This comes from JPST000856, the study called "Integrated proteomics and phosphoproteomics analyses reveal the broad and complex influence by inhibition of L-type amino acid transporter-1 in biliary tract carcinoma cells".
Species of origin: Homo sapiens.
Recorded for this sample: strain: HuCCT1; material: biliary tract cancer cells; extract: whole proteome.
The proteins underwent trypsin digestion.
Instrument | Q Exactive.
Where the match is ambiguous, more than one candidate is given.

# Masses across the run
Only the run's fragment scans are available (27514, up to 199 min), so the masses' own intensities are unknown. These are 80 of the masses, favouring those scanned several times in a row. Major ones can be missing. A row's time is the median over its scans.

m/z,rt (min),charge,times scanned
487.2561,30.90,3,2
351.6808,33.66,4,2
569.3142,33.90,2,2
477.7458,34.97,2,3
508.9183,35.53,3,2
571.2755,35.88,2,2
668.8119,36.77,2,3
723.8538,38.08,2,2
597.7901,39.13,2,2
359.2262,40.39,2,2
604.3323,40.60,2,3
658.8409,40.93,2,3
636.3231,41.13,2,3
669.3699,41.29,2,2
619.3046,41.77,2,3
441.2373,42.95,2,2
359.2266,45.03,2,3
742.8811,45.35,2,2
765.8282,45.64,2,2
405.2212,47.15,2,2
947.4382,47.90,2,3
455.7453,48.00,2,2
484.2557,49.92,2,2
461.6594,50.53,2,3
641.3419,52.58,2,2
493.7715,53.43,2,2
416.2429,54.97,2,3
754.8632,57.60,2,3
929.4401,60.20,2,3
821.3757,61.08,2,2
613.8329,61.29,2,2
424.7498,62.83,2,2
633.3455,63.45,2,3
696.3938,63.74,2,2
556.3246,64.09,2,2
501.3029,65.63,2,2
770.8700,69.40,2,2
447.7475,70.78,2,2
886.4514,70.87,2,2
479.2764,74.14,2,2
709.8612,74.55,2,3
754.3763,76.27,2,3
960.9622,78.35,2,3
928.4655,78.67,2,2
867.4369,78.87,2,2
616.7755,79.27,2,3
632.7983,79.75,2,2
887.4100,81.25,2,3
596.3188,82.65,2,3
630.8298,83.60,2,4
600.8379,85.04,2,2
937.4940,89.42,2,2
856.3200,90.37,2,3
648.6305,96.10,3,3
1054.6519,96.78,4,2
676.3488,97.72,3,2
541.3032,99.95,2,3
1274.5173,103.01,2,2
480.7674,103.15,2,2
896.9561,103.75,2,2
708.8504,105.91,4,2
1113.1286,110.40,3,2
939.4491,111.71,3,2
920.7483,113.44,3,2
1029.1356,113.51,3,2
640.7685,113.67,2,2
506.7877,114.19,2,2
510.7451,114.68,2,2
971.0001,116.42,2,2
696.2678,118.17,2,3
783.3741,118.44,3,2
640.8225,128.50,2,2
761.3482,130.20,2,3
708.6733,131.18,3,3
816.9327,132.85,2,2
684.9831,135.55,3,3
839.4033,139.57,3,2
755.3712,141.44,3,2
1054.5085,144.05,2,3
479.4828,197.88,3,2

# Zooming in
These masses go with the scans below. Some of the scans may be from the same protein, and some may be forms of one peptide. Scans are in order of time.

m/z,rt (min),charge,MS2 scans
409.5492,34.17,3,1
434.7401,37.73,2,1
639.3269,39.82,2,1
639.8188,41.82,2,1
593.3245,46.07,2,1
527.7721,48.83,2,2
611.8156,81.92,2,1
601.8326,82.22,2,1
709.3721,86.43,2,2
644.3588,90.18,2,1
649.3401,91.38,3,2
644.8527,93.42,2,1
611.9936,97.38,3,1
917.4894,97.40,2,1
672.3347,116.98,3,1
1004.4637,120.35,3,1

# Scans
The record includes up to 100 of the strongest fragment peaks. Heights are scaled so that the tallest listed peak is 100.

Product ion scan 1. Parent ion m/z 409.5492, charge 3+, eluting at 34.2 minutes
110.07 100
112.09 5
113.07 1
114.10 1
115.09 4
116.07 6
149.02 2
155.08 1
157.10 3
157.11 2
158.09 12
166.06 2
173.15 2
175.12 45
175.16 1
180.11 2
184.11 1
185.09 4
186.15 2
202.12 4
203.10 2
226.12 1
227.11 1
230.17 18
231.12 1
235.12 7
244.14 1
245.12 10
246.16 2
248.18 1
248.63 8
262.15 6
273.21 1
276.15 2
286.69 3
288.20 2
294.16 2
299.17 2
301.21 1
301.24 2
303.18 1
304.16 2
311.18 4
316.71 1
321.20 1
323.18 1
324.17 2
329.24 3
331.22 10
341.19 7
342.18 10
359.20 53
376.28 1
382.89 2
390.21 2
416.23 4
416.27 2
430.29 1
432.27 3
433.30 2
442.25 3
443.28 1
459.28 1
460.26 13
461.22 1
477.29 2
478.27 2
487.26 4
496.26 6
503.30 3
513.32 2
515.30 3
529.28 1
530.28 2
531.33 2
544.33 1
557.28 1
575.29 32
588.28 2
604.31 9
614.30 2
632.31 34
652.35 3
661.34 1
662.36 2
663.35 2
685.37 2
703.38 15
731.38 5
Sequences that fit:
#1 [TMT6plex]-ETN[Deamidated]GVHPSR	0.98
Assignments: 175.12 = y1, 262.15 = y2, 359.20 = y3, 180.11 = y3 2+, 496.26 = y4, 248.63 = y4 2+, 652.35 = y6, 460.26 = b2, 575.29 = b3, 632.31 = b4, 731.38 = b5, 157.11 = y1-H2O, 158.09 = y1-NH3, 244.14 = y2-H2O, 245.12 = y2-NH3, 341.19 = y3-H2O, 342.18 = y3-NH3, 442.25 = b2-H2O, 557.28 = b3-H2O, 614.30 = b4-H2O, 331.22 = a1, 432.27 = a2, 604.31 = a4, 703.38 = a5, 157.10 = int(GV), 185.09 = int(PS), 235.12 = int(HP), 294.16 = int(GVH), 110.07 = immonium H, 112.09 = immonium R-NH3, 230.17 = intact tag

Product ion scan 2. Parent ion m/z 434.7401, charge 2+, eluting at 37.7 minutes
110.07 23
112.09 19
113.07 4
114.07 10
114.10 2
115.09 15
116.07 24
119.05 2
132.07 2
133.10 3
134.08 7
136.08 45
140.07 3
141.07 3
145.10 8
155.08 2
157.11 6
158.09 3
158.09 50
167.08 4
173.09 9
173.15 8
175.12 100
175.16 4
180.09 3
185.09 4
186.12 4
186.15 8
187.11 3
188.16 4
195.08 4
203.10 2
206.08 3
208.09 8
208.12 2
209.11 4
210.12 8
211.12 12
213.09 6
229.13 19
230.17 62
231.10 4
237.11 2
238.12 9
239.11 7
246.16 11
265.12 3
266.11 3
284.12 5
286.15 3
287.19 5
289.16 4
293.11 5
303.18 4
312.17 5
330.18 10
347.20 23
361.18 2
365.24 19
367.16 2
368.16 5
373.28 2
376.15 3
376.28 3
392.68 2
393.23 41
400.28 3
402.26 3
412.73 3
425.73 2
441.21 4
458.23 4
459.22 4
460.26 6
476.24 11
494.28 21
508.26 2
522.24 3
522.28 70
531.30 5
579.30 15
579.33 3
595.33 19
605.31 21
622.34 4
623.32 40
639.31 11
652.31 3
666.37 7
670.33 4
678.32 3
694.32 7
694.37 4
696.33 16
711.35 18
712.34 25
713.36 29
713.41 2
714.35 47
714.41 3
Sequences that fit: unidentified

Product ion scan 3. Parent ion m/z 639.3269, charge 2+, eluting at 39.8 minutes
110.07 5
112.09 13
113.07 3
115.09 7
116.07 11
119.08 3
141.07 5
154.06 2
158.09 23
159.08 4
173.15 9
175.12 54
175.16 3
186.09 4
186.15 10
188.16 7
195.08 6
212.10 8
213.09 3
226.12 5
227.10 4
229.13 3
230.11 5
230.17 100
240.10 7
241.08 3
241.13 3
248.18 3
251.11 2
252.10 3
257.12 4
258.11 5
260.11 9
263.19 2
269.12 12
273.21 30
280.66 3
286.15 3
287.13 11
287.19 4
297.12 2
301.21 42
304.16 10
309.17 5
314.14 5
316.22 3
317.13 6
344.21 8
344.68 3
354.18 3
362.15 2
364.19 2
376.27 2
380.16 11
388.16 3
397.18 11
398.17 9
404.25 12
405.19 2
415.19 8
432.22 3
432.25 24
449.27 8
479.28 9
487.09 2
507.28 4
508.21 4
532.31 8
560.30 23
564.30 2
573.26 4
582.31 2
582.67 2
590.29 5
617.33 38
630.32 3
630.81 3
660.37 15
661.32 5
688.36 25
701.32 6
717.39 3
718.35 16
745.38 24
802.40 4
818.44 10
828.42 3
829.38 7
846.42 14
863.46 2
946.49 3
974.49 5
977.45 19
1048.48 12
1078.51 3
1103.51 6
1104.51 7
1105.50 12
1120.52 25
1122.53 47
Sequences that fit:
#1 [TMT6plex]-AMQGAGTQER	0.99
Assignments: 175.12 = y1, 304.16 = y2, 432.22 = y3, 590.29 = y5, 661.32 = y6, 718.35 = y7, 977.45 = y9, 301.21 = b1, 432.25 = b2, 560.30 = b3, 617.33 = b4, 688.36 = b5, 745.38 = b6, 846.42 = b7, 974.49 = b8, 158.09 = y1-NH3, 286.15 = y2-H2O, 287.13 = y2-NH3, 415.19 = y3-NH3, 573.26 = y5-NH3, 701.32 = y7-NH3, 829.38 = y8-NH3, 828.42 = b7-H2O, 273.21 = a1, 404.25 = a2, 532.31 = a3, 660.37 = a5, 717.39 = a6, 818.44 = a7, 946.49 = a8, 630.32 = precursor-H2O 2+, 630.81 = precursor-NH3 2+, 141.07 = int(GT-H2O), 159.08 = int(GT), 186.09 = int(QG), 212.10 = int(TQ-H2O), 230.11 = int(TQ), 240.10 = int(QE-H2O), 257.12 = int(QGA), 258.11 = int(QE), 260.11 = int(MQ), 314.14 = int(QGAG), 317.13 = int(MQG), 388.16 = int(MQGA), 112.09 = immonium R-NH3, 230.17 = intact tag

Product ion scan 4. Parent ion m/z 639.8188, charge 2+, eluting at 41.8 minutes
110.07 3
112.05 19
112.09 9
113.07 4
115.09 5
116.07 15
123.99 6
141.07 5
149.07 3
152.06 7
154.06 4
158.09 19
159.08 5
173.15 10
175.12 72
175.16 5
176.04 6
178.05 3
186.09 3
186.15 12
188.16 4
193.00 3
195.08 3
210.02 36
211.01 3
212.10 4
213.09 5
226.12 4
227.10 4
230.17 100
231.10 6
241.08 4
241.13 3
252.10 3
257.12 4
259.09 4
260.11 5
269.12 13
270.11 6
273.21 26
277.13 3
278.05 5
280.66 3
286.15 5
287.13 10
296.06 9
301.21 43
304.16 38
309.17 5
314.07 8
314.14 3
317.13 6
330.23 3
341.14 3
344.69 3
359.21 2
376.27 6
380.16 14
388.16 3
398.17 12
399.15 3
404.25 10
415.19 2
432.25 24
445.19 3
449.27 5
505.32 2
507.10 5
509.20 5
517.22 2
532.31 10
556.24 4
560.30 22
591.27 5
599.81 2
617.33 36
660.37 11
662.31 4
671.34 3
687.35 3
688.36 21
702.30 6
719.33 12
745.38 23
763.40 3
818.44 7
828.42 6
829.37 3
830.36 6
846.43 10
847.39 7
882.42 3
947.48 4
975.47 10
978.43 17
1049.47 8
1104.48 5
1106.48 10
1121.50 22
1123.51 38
Relative to scan 3, this peptide measures about 0.98 Da heavier. Shared peaks include that scan's b2, b3, b4, b5, b6, b7, y1 and y2. Shifted by that mass: that scan's b8 to 975.47, y5 to 591.27, y6 to 662.31, y7 to 719.33, y9 to 978.43.
Sequences that fit:
#1 [TMT6plex]-AMQGAGTQ[Deamidated]ER	0.99
Assignments: 175.12 = y1, 304.16 = y2, 591.27 = y5, 662.31 = y6, 719.33 = y7, 847.39 = y8, 978.43 = y9, 301.21 = b1, 432.25 = b2, 560.30 = b3, 617.33 = b4, 688.36 = b5, 745.38 = b6, 846.43 = b7, 975.47 = b8, 158.09 = y1-NH3, 286.15 = y2-H2O, 287.13 = y2-NH3, 415.19 = y3-H2O, 517.22 = y4-NH3, 702.30 = y7-NH3, 829.37 = y8-H2O, 830.36 = y8-NH3, 671.34 = b5-NH3, 828.42 = b7-H2O, 273.21 = a1, 404.25 = a2, 532.31 = a3, 660.37 = a5, 818.44 = a7, 947.48 = a8, 141.07 = int(GT-H2O), 159.08 = int(GT), 186.09 = int(QG), 213.09 = int(TQ[Deamidated]-H2O), 231.10 = int(TQ[Deamidated]), 241.08 = int(Q[Deamidated]E-H2O), 257.12 = int(QGA), 259.09 = int(Q[Deamidated]E), 260.11 = int(MQ), 314.14 = int(QGAG), 317.13 = int(MQG), 388.16 = int(MQGA), 112.09 = immonium R-NH3, 230.17 = intact tag

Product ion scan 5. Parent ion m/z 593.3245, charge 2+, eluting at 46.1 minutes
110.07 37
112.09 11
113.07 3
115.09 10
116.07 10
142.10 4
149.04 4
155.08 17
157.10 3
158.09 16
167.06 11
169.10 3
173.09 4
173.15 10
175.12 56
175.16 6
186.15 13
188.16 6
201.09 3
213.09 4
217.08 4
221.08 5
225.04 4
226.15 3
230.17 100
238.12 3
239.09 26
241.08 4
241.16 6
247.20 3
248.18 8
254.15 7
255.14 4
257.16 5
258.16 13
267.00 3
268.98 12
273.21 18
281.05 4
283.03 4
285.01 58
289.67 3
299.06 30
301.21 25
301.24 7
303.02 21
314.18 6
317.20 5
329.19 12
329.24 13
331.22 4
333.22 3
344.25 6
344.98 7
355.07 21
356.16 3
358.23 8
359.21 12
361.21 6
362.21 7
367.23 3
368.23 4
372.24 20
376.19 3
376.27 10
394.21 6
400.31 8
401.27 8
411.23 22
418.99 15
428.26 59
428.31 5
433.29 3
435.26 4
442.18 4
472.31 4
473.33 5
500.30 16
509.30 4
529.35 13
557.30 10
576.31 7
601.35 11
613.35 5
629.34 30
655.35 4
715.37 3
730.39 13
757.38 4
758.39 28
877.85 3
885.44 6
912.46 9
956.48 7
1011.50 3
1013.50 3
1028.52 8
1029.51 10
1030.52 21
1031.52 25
Sequences that fit:
#1 [TMT6plex]-AGAAEEPGVR	0.99
Assignments: 175.12 = y1, 428.26 = y4, 557.30 = y5, 757.38 = y7, 885.44 = y9, 301.21 = b1, 358.23 = b2, 500.30 = b4, 629.34 = b5, 758.39 = b6, 912.46 = b8, 158.09 = y1-NH3, 257.16 = y2-NH3, 314.18 = y3-NH3, 411.23 = y4-NH3, 273.21 = a1, 401.27 = a3, 472.31 = a4, 601.35 = a5, 730.39 = a6, 254.15 = int(PGV), 112.09 = immonium R-NH3, 230.17 = intact tag

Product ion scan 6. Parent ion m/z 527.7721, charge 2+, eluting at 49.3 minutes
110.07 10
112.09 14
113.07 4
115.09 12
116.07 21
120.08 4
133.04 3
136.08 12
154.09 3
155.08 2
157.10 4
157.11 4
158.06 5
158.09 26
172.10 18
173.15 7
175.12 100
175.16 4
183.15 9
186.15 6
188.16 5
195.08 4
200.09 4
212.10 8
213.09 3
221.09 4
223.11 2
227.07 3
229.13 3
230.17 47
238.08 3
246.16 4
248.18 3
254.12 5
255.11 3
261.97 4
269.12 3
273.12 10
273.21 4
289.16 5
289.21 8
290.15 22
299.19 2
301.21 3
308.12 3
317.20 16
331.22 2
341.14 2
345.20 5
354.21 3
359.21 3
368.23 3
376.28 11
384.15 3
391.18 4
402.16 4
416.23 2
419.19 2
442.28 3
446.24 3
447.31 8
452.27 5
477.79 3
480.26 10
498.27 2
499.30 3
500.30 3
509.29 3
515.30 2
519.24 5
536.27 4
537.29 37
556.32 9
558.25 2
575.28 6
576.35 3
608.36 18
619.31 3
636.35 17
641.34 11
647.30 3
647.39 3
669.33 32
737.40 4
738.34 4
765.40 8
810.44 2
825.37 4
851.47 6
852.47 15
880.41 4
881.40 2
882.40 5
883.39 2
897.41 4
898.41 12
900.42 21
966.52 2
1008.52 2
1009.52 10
Sequences that fit:
#1 [TMT6plex]-SYGVEN[Deamidated]R	0.99
Assignments: 175.12 = y1, 290.15 = y2, 419.19 = y3, 575.28 = y5, 738.34 = y6, 317.20 = b1, 480.26 = b2, 537.29 = b3, 636.35 = b4, 765.40 = b5, 157.11 = y1-H2O, 158.09 = y1-NH3, 273.12 = y2-NH3, 402.16 = y3-NH3, 558.25 = y5-NH3, 289.21 = a1, 452.27 = a2, 509.29 = a3, 608.36 = a4, 737.40 = a5, 112.09 = immonium R-NH3, 136.08 = immonium Y, 230.17 = intact tag

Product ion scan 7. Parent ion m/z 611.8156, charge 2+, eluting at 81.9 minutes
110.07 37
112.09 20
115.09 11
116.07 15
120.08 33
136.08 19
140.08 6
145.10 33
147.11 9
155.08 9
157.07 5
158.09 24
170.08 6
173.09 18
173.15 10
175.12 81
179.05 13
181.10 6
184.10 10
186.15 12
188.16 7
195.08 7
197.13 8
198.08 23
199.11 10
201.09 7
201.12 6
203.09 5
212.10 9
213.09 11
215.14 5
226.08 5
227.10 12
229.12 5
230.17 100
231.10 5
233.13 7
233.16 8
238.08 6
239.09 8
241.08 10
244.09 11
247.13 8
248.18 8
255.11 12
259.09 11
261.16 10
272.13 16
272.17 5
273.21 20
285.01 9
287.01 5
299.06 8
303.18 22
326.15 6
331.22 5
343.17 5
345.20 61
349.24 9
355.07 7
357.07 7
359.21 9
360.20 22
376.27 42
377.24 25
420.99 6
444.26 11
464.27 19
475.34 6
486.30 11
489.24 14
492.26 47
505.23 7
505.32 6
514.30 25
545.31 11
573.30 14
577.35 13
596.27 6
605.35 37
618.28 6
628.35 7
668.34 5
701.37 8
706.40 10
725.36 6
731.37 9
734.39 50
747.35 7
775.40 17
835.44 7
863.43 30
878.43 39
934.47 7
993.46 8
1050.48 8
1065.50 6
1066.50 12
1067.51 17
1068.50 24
Sequences that fit:
#1 [TMT6plex]-DFLEEANR	0.99
Assignments: 175.12 = y1, 360.20 = y3, 489.24 = y4, 618.28 = y5, 731.37 = y6, 878.43 = y7, 345.20 = b1, 492.26 = b2, 605.35 = b3, 734.39 = b4, 863.43 = b5, 934.47 = b6, 158.09 = y1-NH3, 272.13 = y2-NH3, 343.17 = y3-NH3, 464.27 = a2, 577.35 = a3, 706.40 = a4, 835.44 = a5, 112.09 = immonium R-NH3, 120.08 = immonium F, 230.17 = intact tag

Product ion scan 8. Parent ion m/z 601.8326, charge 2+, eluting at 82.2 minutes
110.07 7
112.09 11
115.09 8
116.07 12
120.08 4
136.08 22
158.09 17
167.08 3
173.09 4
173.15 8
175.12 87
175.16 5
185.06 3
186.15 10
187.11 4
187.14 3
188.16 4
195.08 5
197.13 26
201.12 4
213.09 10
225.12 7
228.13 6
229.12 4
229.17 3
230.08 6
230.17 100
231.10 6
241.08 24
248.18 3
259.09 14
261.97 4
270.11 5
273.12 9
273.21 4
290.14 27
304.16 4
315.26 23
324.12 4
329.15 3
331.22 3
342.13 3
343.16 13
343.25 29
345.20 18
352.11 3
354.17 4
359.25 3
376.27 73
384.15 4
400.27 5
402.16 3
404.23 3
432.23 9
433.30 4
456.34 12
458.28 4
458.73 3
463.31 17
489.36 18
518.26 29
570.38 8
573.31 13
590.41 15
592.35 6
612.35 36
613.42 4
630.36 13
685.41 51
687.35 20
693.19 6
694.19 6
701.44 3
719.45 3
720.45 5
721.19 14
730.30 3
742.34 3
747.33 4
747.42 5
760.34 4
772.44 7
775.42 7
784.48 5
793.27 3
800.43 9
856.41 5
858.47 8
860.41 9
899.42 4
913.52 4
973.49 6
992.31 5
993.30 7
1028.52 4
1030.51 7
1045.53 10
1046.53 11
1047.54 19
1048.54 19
Sequences that fit:
#1 [TMT6plex]-ILNDVQ[Deamidated]DR	0.99
Assignments: 175.12 = y1, 290.14 = y2, 518.26 = y4, 747.33 = y6, 860.41 = y7, 343.25 = b1, 456.34 = b2, 570.38 = b3, 685.41 = b4, 784.48 = b5, 913.52 = b6, 158.09 = y1-NH3, 273.12 = y2-NH3, 402.16 = y3-NH3, 730.30 = y6-NH3, 315.26 = a1, 329.15 = int(NDV), 343.16 = int(LND), 112.09 = immonium R-NH3, 230.17 = intact tag

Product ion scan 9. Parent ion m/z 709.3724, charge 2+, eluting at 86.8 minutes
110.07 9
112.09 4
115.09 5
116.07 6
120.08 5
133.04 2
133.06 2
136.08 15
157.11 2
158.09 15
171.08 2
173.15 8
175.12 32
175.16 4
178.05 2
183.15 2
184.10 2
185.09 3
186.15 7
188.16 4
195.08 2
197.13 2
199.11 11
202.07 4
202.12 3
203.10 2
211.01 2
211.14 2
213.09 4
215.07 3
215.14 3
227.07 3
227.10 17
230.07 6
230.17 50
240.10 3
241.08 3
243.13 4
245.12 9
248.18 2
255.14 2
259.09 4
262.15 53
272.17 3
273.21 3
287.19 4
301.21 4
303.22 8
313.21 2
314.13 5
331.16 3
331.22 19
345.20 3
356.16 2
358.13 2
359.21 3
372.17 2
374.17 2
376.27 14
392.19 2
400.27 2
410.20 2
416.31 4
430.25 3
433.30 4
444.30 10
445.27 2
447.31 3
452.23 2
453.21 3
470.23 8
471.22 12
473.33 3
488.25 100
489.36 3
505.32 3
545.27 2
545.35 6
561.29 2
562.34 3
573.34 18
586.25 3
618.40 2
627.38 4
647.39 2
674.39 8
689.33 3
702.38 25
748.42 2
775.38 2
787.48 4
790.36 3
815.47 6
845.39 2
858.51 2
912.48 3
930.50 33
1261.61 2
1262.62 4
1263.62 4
Sequences that fit:
#1 [TMT6plex]-TLEELDPESR	0.99
Assignments: 175.12 = y1, 262.15 = y2, 488.25 = y4, 845.39 = y7, 331.22 = b1, 444.30 = b2, 573.34 = b3, 702.38 = b4, 815.47 = b5, 930.50 = b6, 157.11 = y1-H2O, 158.09 = y1-NH3, 245.12 = y2-NH3, 374.17 = y3-NH3, 470.23 = y4-H2O, 471.22 = y4-NH3, 586.25 = y5-NH3, 912.48 = b6-H2O, 303.22 = a1, 416.31 = a2, 545.35 = a3, 674.39 = a4, 787.48 = a5, 185.09 = int(DP-CO), 199.11 = int(PE-CO), 213.09 = int(DP), 215.14 = int(LE-CO), 227.10 = int(PE), 241.08 = int(EE-H2O), 243.13 = int(LE), 259.09 = int(EE), 314.13 = int(PES), 372.17 = int(LEE), 112.09 = immonium R-NH3, 230.17 = intact tag

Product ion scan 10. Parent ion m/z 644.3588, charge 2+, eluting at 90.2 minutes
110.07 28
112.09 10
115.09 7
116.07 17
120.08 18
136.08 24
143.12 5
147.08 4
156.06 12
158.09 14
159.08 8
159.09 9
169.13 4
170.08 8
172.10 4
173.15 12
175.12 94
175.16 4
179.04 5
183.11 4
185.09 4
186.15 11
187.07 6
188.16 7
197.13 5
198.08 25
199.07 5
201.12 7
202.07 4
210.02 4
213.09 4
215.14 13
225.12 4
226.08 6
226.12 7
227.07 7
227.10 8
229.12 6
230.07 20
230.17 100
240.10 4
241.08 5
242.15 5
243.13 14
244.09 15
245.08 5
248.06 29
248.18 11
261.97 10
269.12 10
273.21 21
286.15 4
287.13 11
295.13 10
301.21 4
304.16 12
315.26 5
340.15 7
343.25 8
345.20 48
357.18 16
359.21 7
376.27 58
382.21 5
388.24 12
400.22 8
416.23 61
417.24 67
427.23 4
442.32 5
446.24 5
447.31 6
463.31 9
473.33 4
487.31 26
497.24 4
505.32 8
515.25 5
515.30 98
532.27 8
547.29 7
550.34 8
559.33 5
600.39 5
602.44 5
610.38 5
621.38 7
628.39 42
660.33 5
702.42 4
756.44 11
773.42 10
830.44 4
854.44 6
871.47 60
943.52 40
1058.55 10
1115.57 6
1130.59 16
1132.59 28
Sequences that fit:
#1 [TMT6plex]-DAVIQDLER	0.99
Assignments: 175.12 = y1, 304.16 = y2, 417.24 = y3, 532.27 = y4, 660.33 = y5, 773.42 = y6, 943.52 = y8, 345.20 = b1, 416.23 = b2, 515.30 = b3, 628.39 = b4, 756.44 = b5, 871.47 = b6, 158.09 = y1-NH3, 286.15 = y2-H2O, 287.13 = y2-NH3, 400.22 = y3-NH3, 515.25 = y4-NH3, 610.38 = b4-H2O, 854.44 = b6-NH3, 388.24 = a2, 487.31 = a3, 600.39 = a4, 201.12 = int(DL-CO), 215.14 = int(LE-CO), 225.12 = int(LE-H2O), 229.12 = int(DL), 242.15 = int(IQ), 243.13 = int(LE), 244.09 = int(QD), 357.18 = int(IQD), 112.09 = immonium R-NH3, 230.17 = intact tag

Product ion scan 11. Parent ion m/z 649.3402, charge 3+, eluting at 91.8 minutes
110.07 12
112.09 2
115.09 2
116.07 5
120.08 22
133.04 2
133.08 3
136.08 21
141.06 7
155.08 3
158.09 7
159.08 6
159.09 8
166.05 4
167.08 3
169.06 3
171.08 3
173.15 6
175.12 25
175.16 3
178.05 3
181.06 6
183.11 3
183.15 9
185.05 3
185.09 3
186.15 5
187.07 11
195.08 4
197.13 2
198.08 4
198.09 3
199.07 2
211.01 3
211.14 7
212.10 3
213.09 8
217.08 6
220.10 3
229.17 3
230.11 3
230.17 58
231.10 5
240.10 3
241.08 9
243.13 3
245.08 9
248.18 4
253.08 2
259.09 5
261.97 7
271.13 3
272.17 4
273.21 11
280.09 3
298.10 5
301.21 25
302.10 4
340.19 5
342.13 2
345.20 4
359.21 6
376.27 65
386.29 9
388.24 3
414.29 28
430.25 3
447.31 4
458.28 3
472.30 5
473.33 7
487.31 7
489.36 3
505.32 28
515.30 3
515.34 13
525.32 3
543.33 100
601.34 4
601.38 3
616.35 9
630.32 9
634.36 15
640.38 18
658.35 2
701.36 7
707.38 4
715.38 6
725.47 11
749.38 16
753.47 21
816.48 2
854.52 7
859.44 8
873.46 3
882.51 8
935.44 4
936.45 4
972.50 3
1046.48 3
Sequences that fit:
#1 [TMT6plex]-ALQ[Deamidated]PLEEGEDEEK[TMT6plex]	0.99
Assignments: 376.27 = y1, 505.32 = y2, 634.36 = y3, 749.38 = y4, 935.44 = y6, 301.21 = b1, 414.29 = b2, 543.33 = b3, 640.38 = b4, 753.47 = b5, 882.51 = b6, 487.31 = y2-H2O, 616.35 = y3-H2O, 1046.48 = y7-H2O, 525.32 = b3-H2O, 273.21 = a1, 386.29 = a2, 515.34 = a3, 725.47 = a5, 854.52 = a6, 159.08 = int(EG-CO), 169.06 = int(EG-H2O), 183.15 = int(PL-CO), 187.07 = int(EG), 211.14 = int(PL), 217.08 = int(ED-CO), 231.10 = int(EE-CO), 241.08 = int(EE-H2O), 243.13 = int(LQ[Deamidated]), 245.08 = int(ED), 259.09 = int(EE), 302.10 = int(GED), 340.19 = int(LQ[Deamidated]P), 230.17 = intact tag, 936.45 = y6 isotope

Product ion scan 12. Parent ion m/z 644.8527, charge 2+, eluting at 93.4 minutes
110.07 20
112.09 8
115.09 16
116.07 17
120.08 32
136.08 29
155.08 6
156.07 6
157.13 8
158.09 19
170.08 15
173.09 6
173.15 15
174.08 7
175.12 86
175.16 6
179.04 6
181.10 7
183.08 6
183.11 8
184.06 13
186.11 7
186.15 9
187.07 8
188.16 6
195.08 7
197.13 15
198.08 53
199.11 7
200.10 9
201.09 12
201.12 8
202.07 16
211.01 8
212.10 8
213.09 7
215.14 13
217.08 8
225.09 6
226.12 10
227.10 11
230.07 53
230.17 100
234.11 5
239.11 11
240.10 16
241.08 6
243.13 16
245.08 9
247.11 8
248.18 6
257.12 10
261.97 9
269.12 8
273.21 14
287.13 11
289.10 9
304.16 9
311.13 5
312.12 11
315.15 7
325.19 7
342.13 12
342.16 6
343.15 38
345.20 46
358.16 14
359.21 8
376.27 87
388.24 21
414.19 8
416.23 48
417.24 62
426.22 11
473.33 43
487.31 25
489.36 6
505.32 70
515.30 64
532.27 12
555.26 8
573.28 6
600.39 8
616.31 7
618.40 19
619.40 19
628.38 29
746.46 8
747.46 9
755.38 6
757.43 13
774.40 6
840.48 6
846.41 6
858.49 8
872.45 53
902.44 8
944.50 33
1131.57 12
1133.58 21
Compared with scan 10, the neutral mass is about 0.99 Da heavier. Shared peaks include scan 10's b1, b2, b3, b4, y1, y2, y3 and y4. Shifted by that mass: that scan's b5 to 757.43, b6 to 872.45, y6 to 774.40, y8 to 944.50.
Sequences that fit:
#1 [TMT6plex]-DAVIQ[Deamidated]DLER	0.99
Assignments: 175.12 = y1, 304.16 = y2, 417.24 = y3, 532.27 = y4, 774.40 = y6, 944.50 = y8, 345.20 = b1, 416.23 = b2, 515.30 = b3, 628.38 = b4, 757.43 = b5, 872.45 = b6, 158.09 = y1-NH3, 287.13 = y2-NH3, 388.24 = a2, 487.31 = a3, 600.39 = a4, 358.16 = int(IQ[Deamidated]D), 112.09 = immonium R-NH3, 230.17 = intact tag

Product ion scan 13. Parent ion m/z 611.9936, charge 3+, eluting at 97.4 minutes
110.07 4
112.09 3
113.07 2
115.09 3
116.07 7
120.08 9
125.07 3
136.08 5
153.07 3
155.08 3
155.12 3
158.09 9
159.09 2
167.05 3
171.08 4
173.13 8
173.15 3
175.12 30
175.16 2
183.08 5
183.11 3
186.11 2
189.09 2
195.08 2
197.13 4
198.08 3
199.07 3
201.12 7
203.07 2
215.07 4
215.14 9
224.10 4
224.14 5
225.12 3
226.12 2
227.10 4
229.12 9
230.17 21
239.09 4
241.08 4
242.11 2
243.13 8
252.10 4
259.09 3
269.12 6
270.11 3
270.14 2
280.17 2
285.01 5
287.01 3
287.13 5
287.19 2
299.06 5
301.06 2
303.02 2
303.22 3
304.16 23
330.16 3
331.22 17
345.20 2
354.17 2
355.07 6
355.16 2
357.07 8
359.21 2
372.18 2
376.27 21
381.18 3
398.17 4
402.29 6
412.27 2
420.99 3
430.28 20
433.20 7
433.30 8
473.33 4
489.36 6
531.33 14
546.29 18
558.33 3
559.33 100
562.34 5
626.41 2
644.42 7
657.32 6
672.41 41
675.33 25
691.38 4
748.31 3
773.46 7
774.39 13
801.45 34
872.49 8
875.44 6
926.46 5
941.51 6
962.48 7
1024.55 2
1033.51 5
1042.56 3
Sequences that fit:
#1 [TMT6plex]-TVQ[Deamidated]IEASTVEIEER	0.99
Assignments: 175.12 = y1, 304.16 = y2, 433.20 = y3, 546.29 = y4, 675.33 = y5, 774.39 = y6, 875.44 = y7, 962.48 = y8, 1033.51 = y9, 331.22 = b1, 430.28 = b2, 559.33 = b3, 672.41 = b4, 801.45 = b5, 872.49 = b6, 158.09 = y1-NH3, 287.13 = y2-NH3, 657.32 = y5-H2O, 412.27 = b2-H2O, 941.51 = b7-H2O, 1042.56 = b8-H2O, 303.22 = a1, 402.29 = a2, 531.33 = a3, 644.42 = a4, 773.46 = a5, 171.08 = int(ST-H2O), 173.13 = int(TV-CO), 183.11 = int(TV-H2O), 189.09 = int(ST), 201.12 = int(TV), 215.14 = int(Q[Deamidated]I-CO), 229.12 = int(VQ[Deamidated]), 241.08 = int(EE-H2O), 243.13 = int(Q[Deamidated]I), 259.09 = int(EE), 330.16 = int(TVE), 354.17 = int(Q[Deamidated]IE-H2O), 372.18 = int(Q[Deamidated]IE), 112.09 = immonium R-NH3, 230.17 = intact tag

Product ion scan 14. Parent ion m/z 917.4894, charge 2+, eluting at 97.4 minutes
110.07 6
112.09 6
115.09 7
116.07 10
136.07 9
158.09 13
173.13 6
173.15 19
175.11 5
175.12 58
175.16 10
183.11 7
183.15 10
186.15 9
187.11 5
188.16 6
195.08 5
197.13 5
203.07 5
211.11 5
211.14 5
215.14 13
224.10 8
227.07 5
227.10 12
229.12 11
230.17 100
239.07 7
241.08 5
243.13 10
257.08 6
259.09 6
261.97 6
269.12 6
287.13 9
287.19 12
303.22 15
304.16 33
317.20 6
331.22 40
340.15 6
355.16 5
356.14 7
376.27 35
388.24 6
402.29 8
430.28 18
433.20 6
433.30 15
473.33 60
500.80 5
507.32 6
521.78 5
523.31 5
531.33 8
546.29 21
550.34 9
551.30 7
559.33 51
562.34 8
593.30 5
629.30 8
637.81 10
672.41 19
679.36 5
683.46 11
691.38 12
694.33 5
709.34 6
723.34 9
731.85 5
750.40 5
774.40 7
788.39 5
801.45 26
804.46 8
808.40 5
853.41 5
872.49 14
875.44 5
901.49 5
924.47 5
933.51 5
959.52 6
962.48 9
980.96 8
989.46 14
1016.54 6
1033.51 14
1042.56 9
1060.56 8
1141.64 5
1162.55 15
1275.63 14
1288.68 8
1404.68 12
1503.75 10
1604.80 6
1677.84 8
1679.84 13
The same neutral mass as scan 13, at another charge and at about the same time. Shared peaks include scan 13's y1, y2, y3, y4, y6, y7, y8 and y9.
Sequences that fit:
#1 [TMT6plex]-TVQ[Deamidated]IEASTVEIEER	0.99
Assignments: 175.12 = y1, 304.16 = y2, 433.20 = y3, 546.29 = y4, 774.40 = y6, 875.44 = y7, 962.48 = y8, 1033.51 = y9, 1162.55 = y10, 1275.63 = y11, 1404.68 = y12, 1503.75 = y13, 331.22 = b1, 430.28 = b2, 559.33 = b3, 672.41 = b4, 801.45 = b5, 872.49 = b6, 959.52 = b7, 1060.56 = b8, 1288.68 = b10, 158.09 = y1-NH3, 287.13 = y2-NH3, 694.33 = y12-NH3 2+, 1042.56 = b8-H2O, 303.22 = a1, 402.29 = a2, 531.33 = a3, 112.09 = immonium R-NH3, 230.17 = intact tag

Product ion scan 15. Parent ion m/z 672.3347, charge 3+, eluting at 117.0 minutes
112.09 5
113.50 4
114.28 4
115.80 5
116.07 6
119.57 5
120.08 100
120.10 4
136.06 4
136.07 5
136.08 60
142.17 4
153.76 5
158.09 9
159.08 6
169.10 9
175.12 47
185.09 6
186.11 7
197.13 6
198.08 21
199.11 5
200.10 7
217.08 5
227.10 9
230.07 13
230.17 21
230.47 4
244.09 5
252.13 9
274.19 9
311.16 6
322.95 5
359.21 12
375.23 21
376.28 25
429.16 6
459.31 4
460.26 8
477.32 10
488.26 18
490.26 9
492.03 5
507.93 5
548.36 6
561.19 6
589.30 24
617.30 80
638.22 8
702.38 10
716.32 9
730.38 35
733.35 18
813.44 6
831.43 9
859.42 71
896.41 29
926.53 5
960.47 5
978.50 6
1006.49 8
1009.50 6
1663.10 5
Sequences that fit:
#1 [TMT6plex]-EEEIEFLYNEN[Deamidated]TVR	0.98
Assignments: 175.12 = y1, 274.19 = y2, 375.23 = y3, 490.26 = y4, 733.35 = y6, 896.41 = y7, 1009.50 = y8, 359.21 = b1, 488.26 = b2, 617.30 = b3, 730.38 = b4, 859.42 = b5, 1006.49 = b6, 158.09 = y1-NH3, 716.32 = y6-NH3, 460.26 = a2, 589.30 = a3, 702.38 = a4, 831.43 = a5, 978.50 = a6, 217.08 = int(N[Deamidated]T), 244.09 = int(NE), 112.09 = immonium R-NH3, 120.08 = immonium F, 136.08 = immonium Y, 230.17 = intact tag

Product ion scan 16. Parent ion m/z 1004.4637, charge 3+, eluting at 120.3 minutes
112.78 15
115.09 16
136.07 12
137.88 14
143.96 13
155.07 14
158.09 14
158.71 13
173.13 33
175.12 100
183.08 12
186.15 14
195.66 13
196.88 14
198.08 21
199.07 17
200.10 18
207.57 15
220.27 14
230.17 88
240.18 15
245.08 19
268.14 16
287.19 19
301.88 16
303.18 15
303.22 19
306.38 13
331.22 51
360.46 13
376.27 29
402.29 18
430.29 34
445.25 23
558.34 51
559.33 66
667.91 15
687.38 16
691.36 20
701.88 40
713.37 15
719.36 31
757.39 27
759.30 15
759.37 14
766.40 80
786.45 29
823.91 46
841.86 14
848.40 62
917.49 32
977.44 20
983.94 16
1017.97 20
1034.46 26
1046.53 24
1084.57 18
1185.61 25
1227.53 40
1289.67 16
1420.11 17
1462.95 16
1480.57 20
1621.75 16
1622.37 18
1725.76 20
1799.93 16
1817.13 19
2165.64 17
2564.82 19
Sequences that fit:
#1 [TMT6plex]-TVEC[Carbamidomethyl]EEGSEDDESLREMVELAAQR	0.99
Assignments: 175.12 = y1, 303.18 = y2, 445.25 = y4, 558.34 = y5, 687.38 = y6, 786.45 = y7, 917.49 = y8, 1046.53 = y9, 701.88 = y12 2+, 766.40 = y13 2+, 823.91 = y14 2+, 1017.97 = y18 2+, 331.22 = b1, 430.29 = b2, 559.33 = b3, 719.36 = b4, 848.40 = b5, 977.44 = b6, 1034.46 = b7, 1227.53 = b19 2+, 158.09 = y1-NH3, 1185.61 = y10-NH3, 757.39 = y13-H2O 2+, 303.22 = a1, 402.29 = a2, 691.36 = a4, 200.10 = int(AQ), 245.08 = int(ED), 230.17 = intact tag

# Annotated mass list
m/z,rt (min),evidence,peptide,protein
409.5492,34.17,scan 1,[TMT6plex]-ETN[Deamidated]GVHPSR,PALLD
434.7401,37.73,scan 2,unlabelled,-
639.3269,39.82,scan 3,[TMT6plex]-AMQGAGTQER,ANXA7
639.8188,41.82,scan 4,[TMT6plex]-AMQGAGTQ[Deamidated]ER,ANXA7
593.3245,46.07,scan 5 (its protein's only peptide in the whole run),[TMT6plex]-AGAAEEPGVR,C2CD2L (rests on one peptide)
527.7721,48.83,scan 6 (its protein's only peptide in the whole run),[TMT6plex]-SYGVEN[Deamidated]R,GPRC5A (rests on one peptide)
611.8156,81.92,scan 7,[TMT6plex]-DFLEEANR,RRP8
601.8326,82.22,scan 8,[TMT6plex]-ILNDVQ[Deamidated]DR,DDX39A (or a close relative)
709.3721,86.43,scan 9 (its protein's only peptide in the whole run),[TMT6plex]-TLEELDPESR,MRPL54 (rests on one peptide)
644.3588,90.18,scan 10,[TMT6plex]-DAVIQDLER,PALLD
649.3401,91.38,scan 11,[TMT6plex]-ALQ[Deamidated]PLEEGEDEEK[TMT6plex],MVP
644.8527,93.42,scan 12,[TMT6plex]-DAVIQ[Deamidated]DLER,PALLD
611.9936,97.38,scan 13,[TMT6plex]-TVQ[Deamidated]IEASTVEIEER,SEPTIN2
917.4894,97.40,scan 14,[TMT6plex]-TVQ[Deamidated]IEASTVEIEER,SEPTIN2
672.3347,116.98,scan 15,[TMT6plex]-EEEIEFLYNEN[Deamidated]TVR,IARS1
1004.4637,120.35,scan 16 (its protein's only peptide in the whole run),[TMT6plex]-TVEC[Carbamidomethyl]EEGSEDDESLREMVELAAQR,CPSF3 (rests on one peptide)

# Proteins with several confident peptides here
- Scans 1, 10 and 12: 2 peptides of Palladin (PALLD, Q8WX93). These scans cover residues 609-617 and 902-910 of its 1383 residues.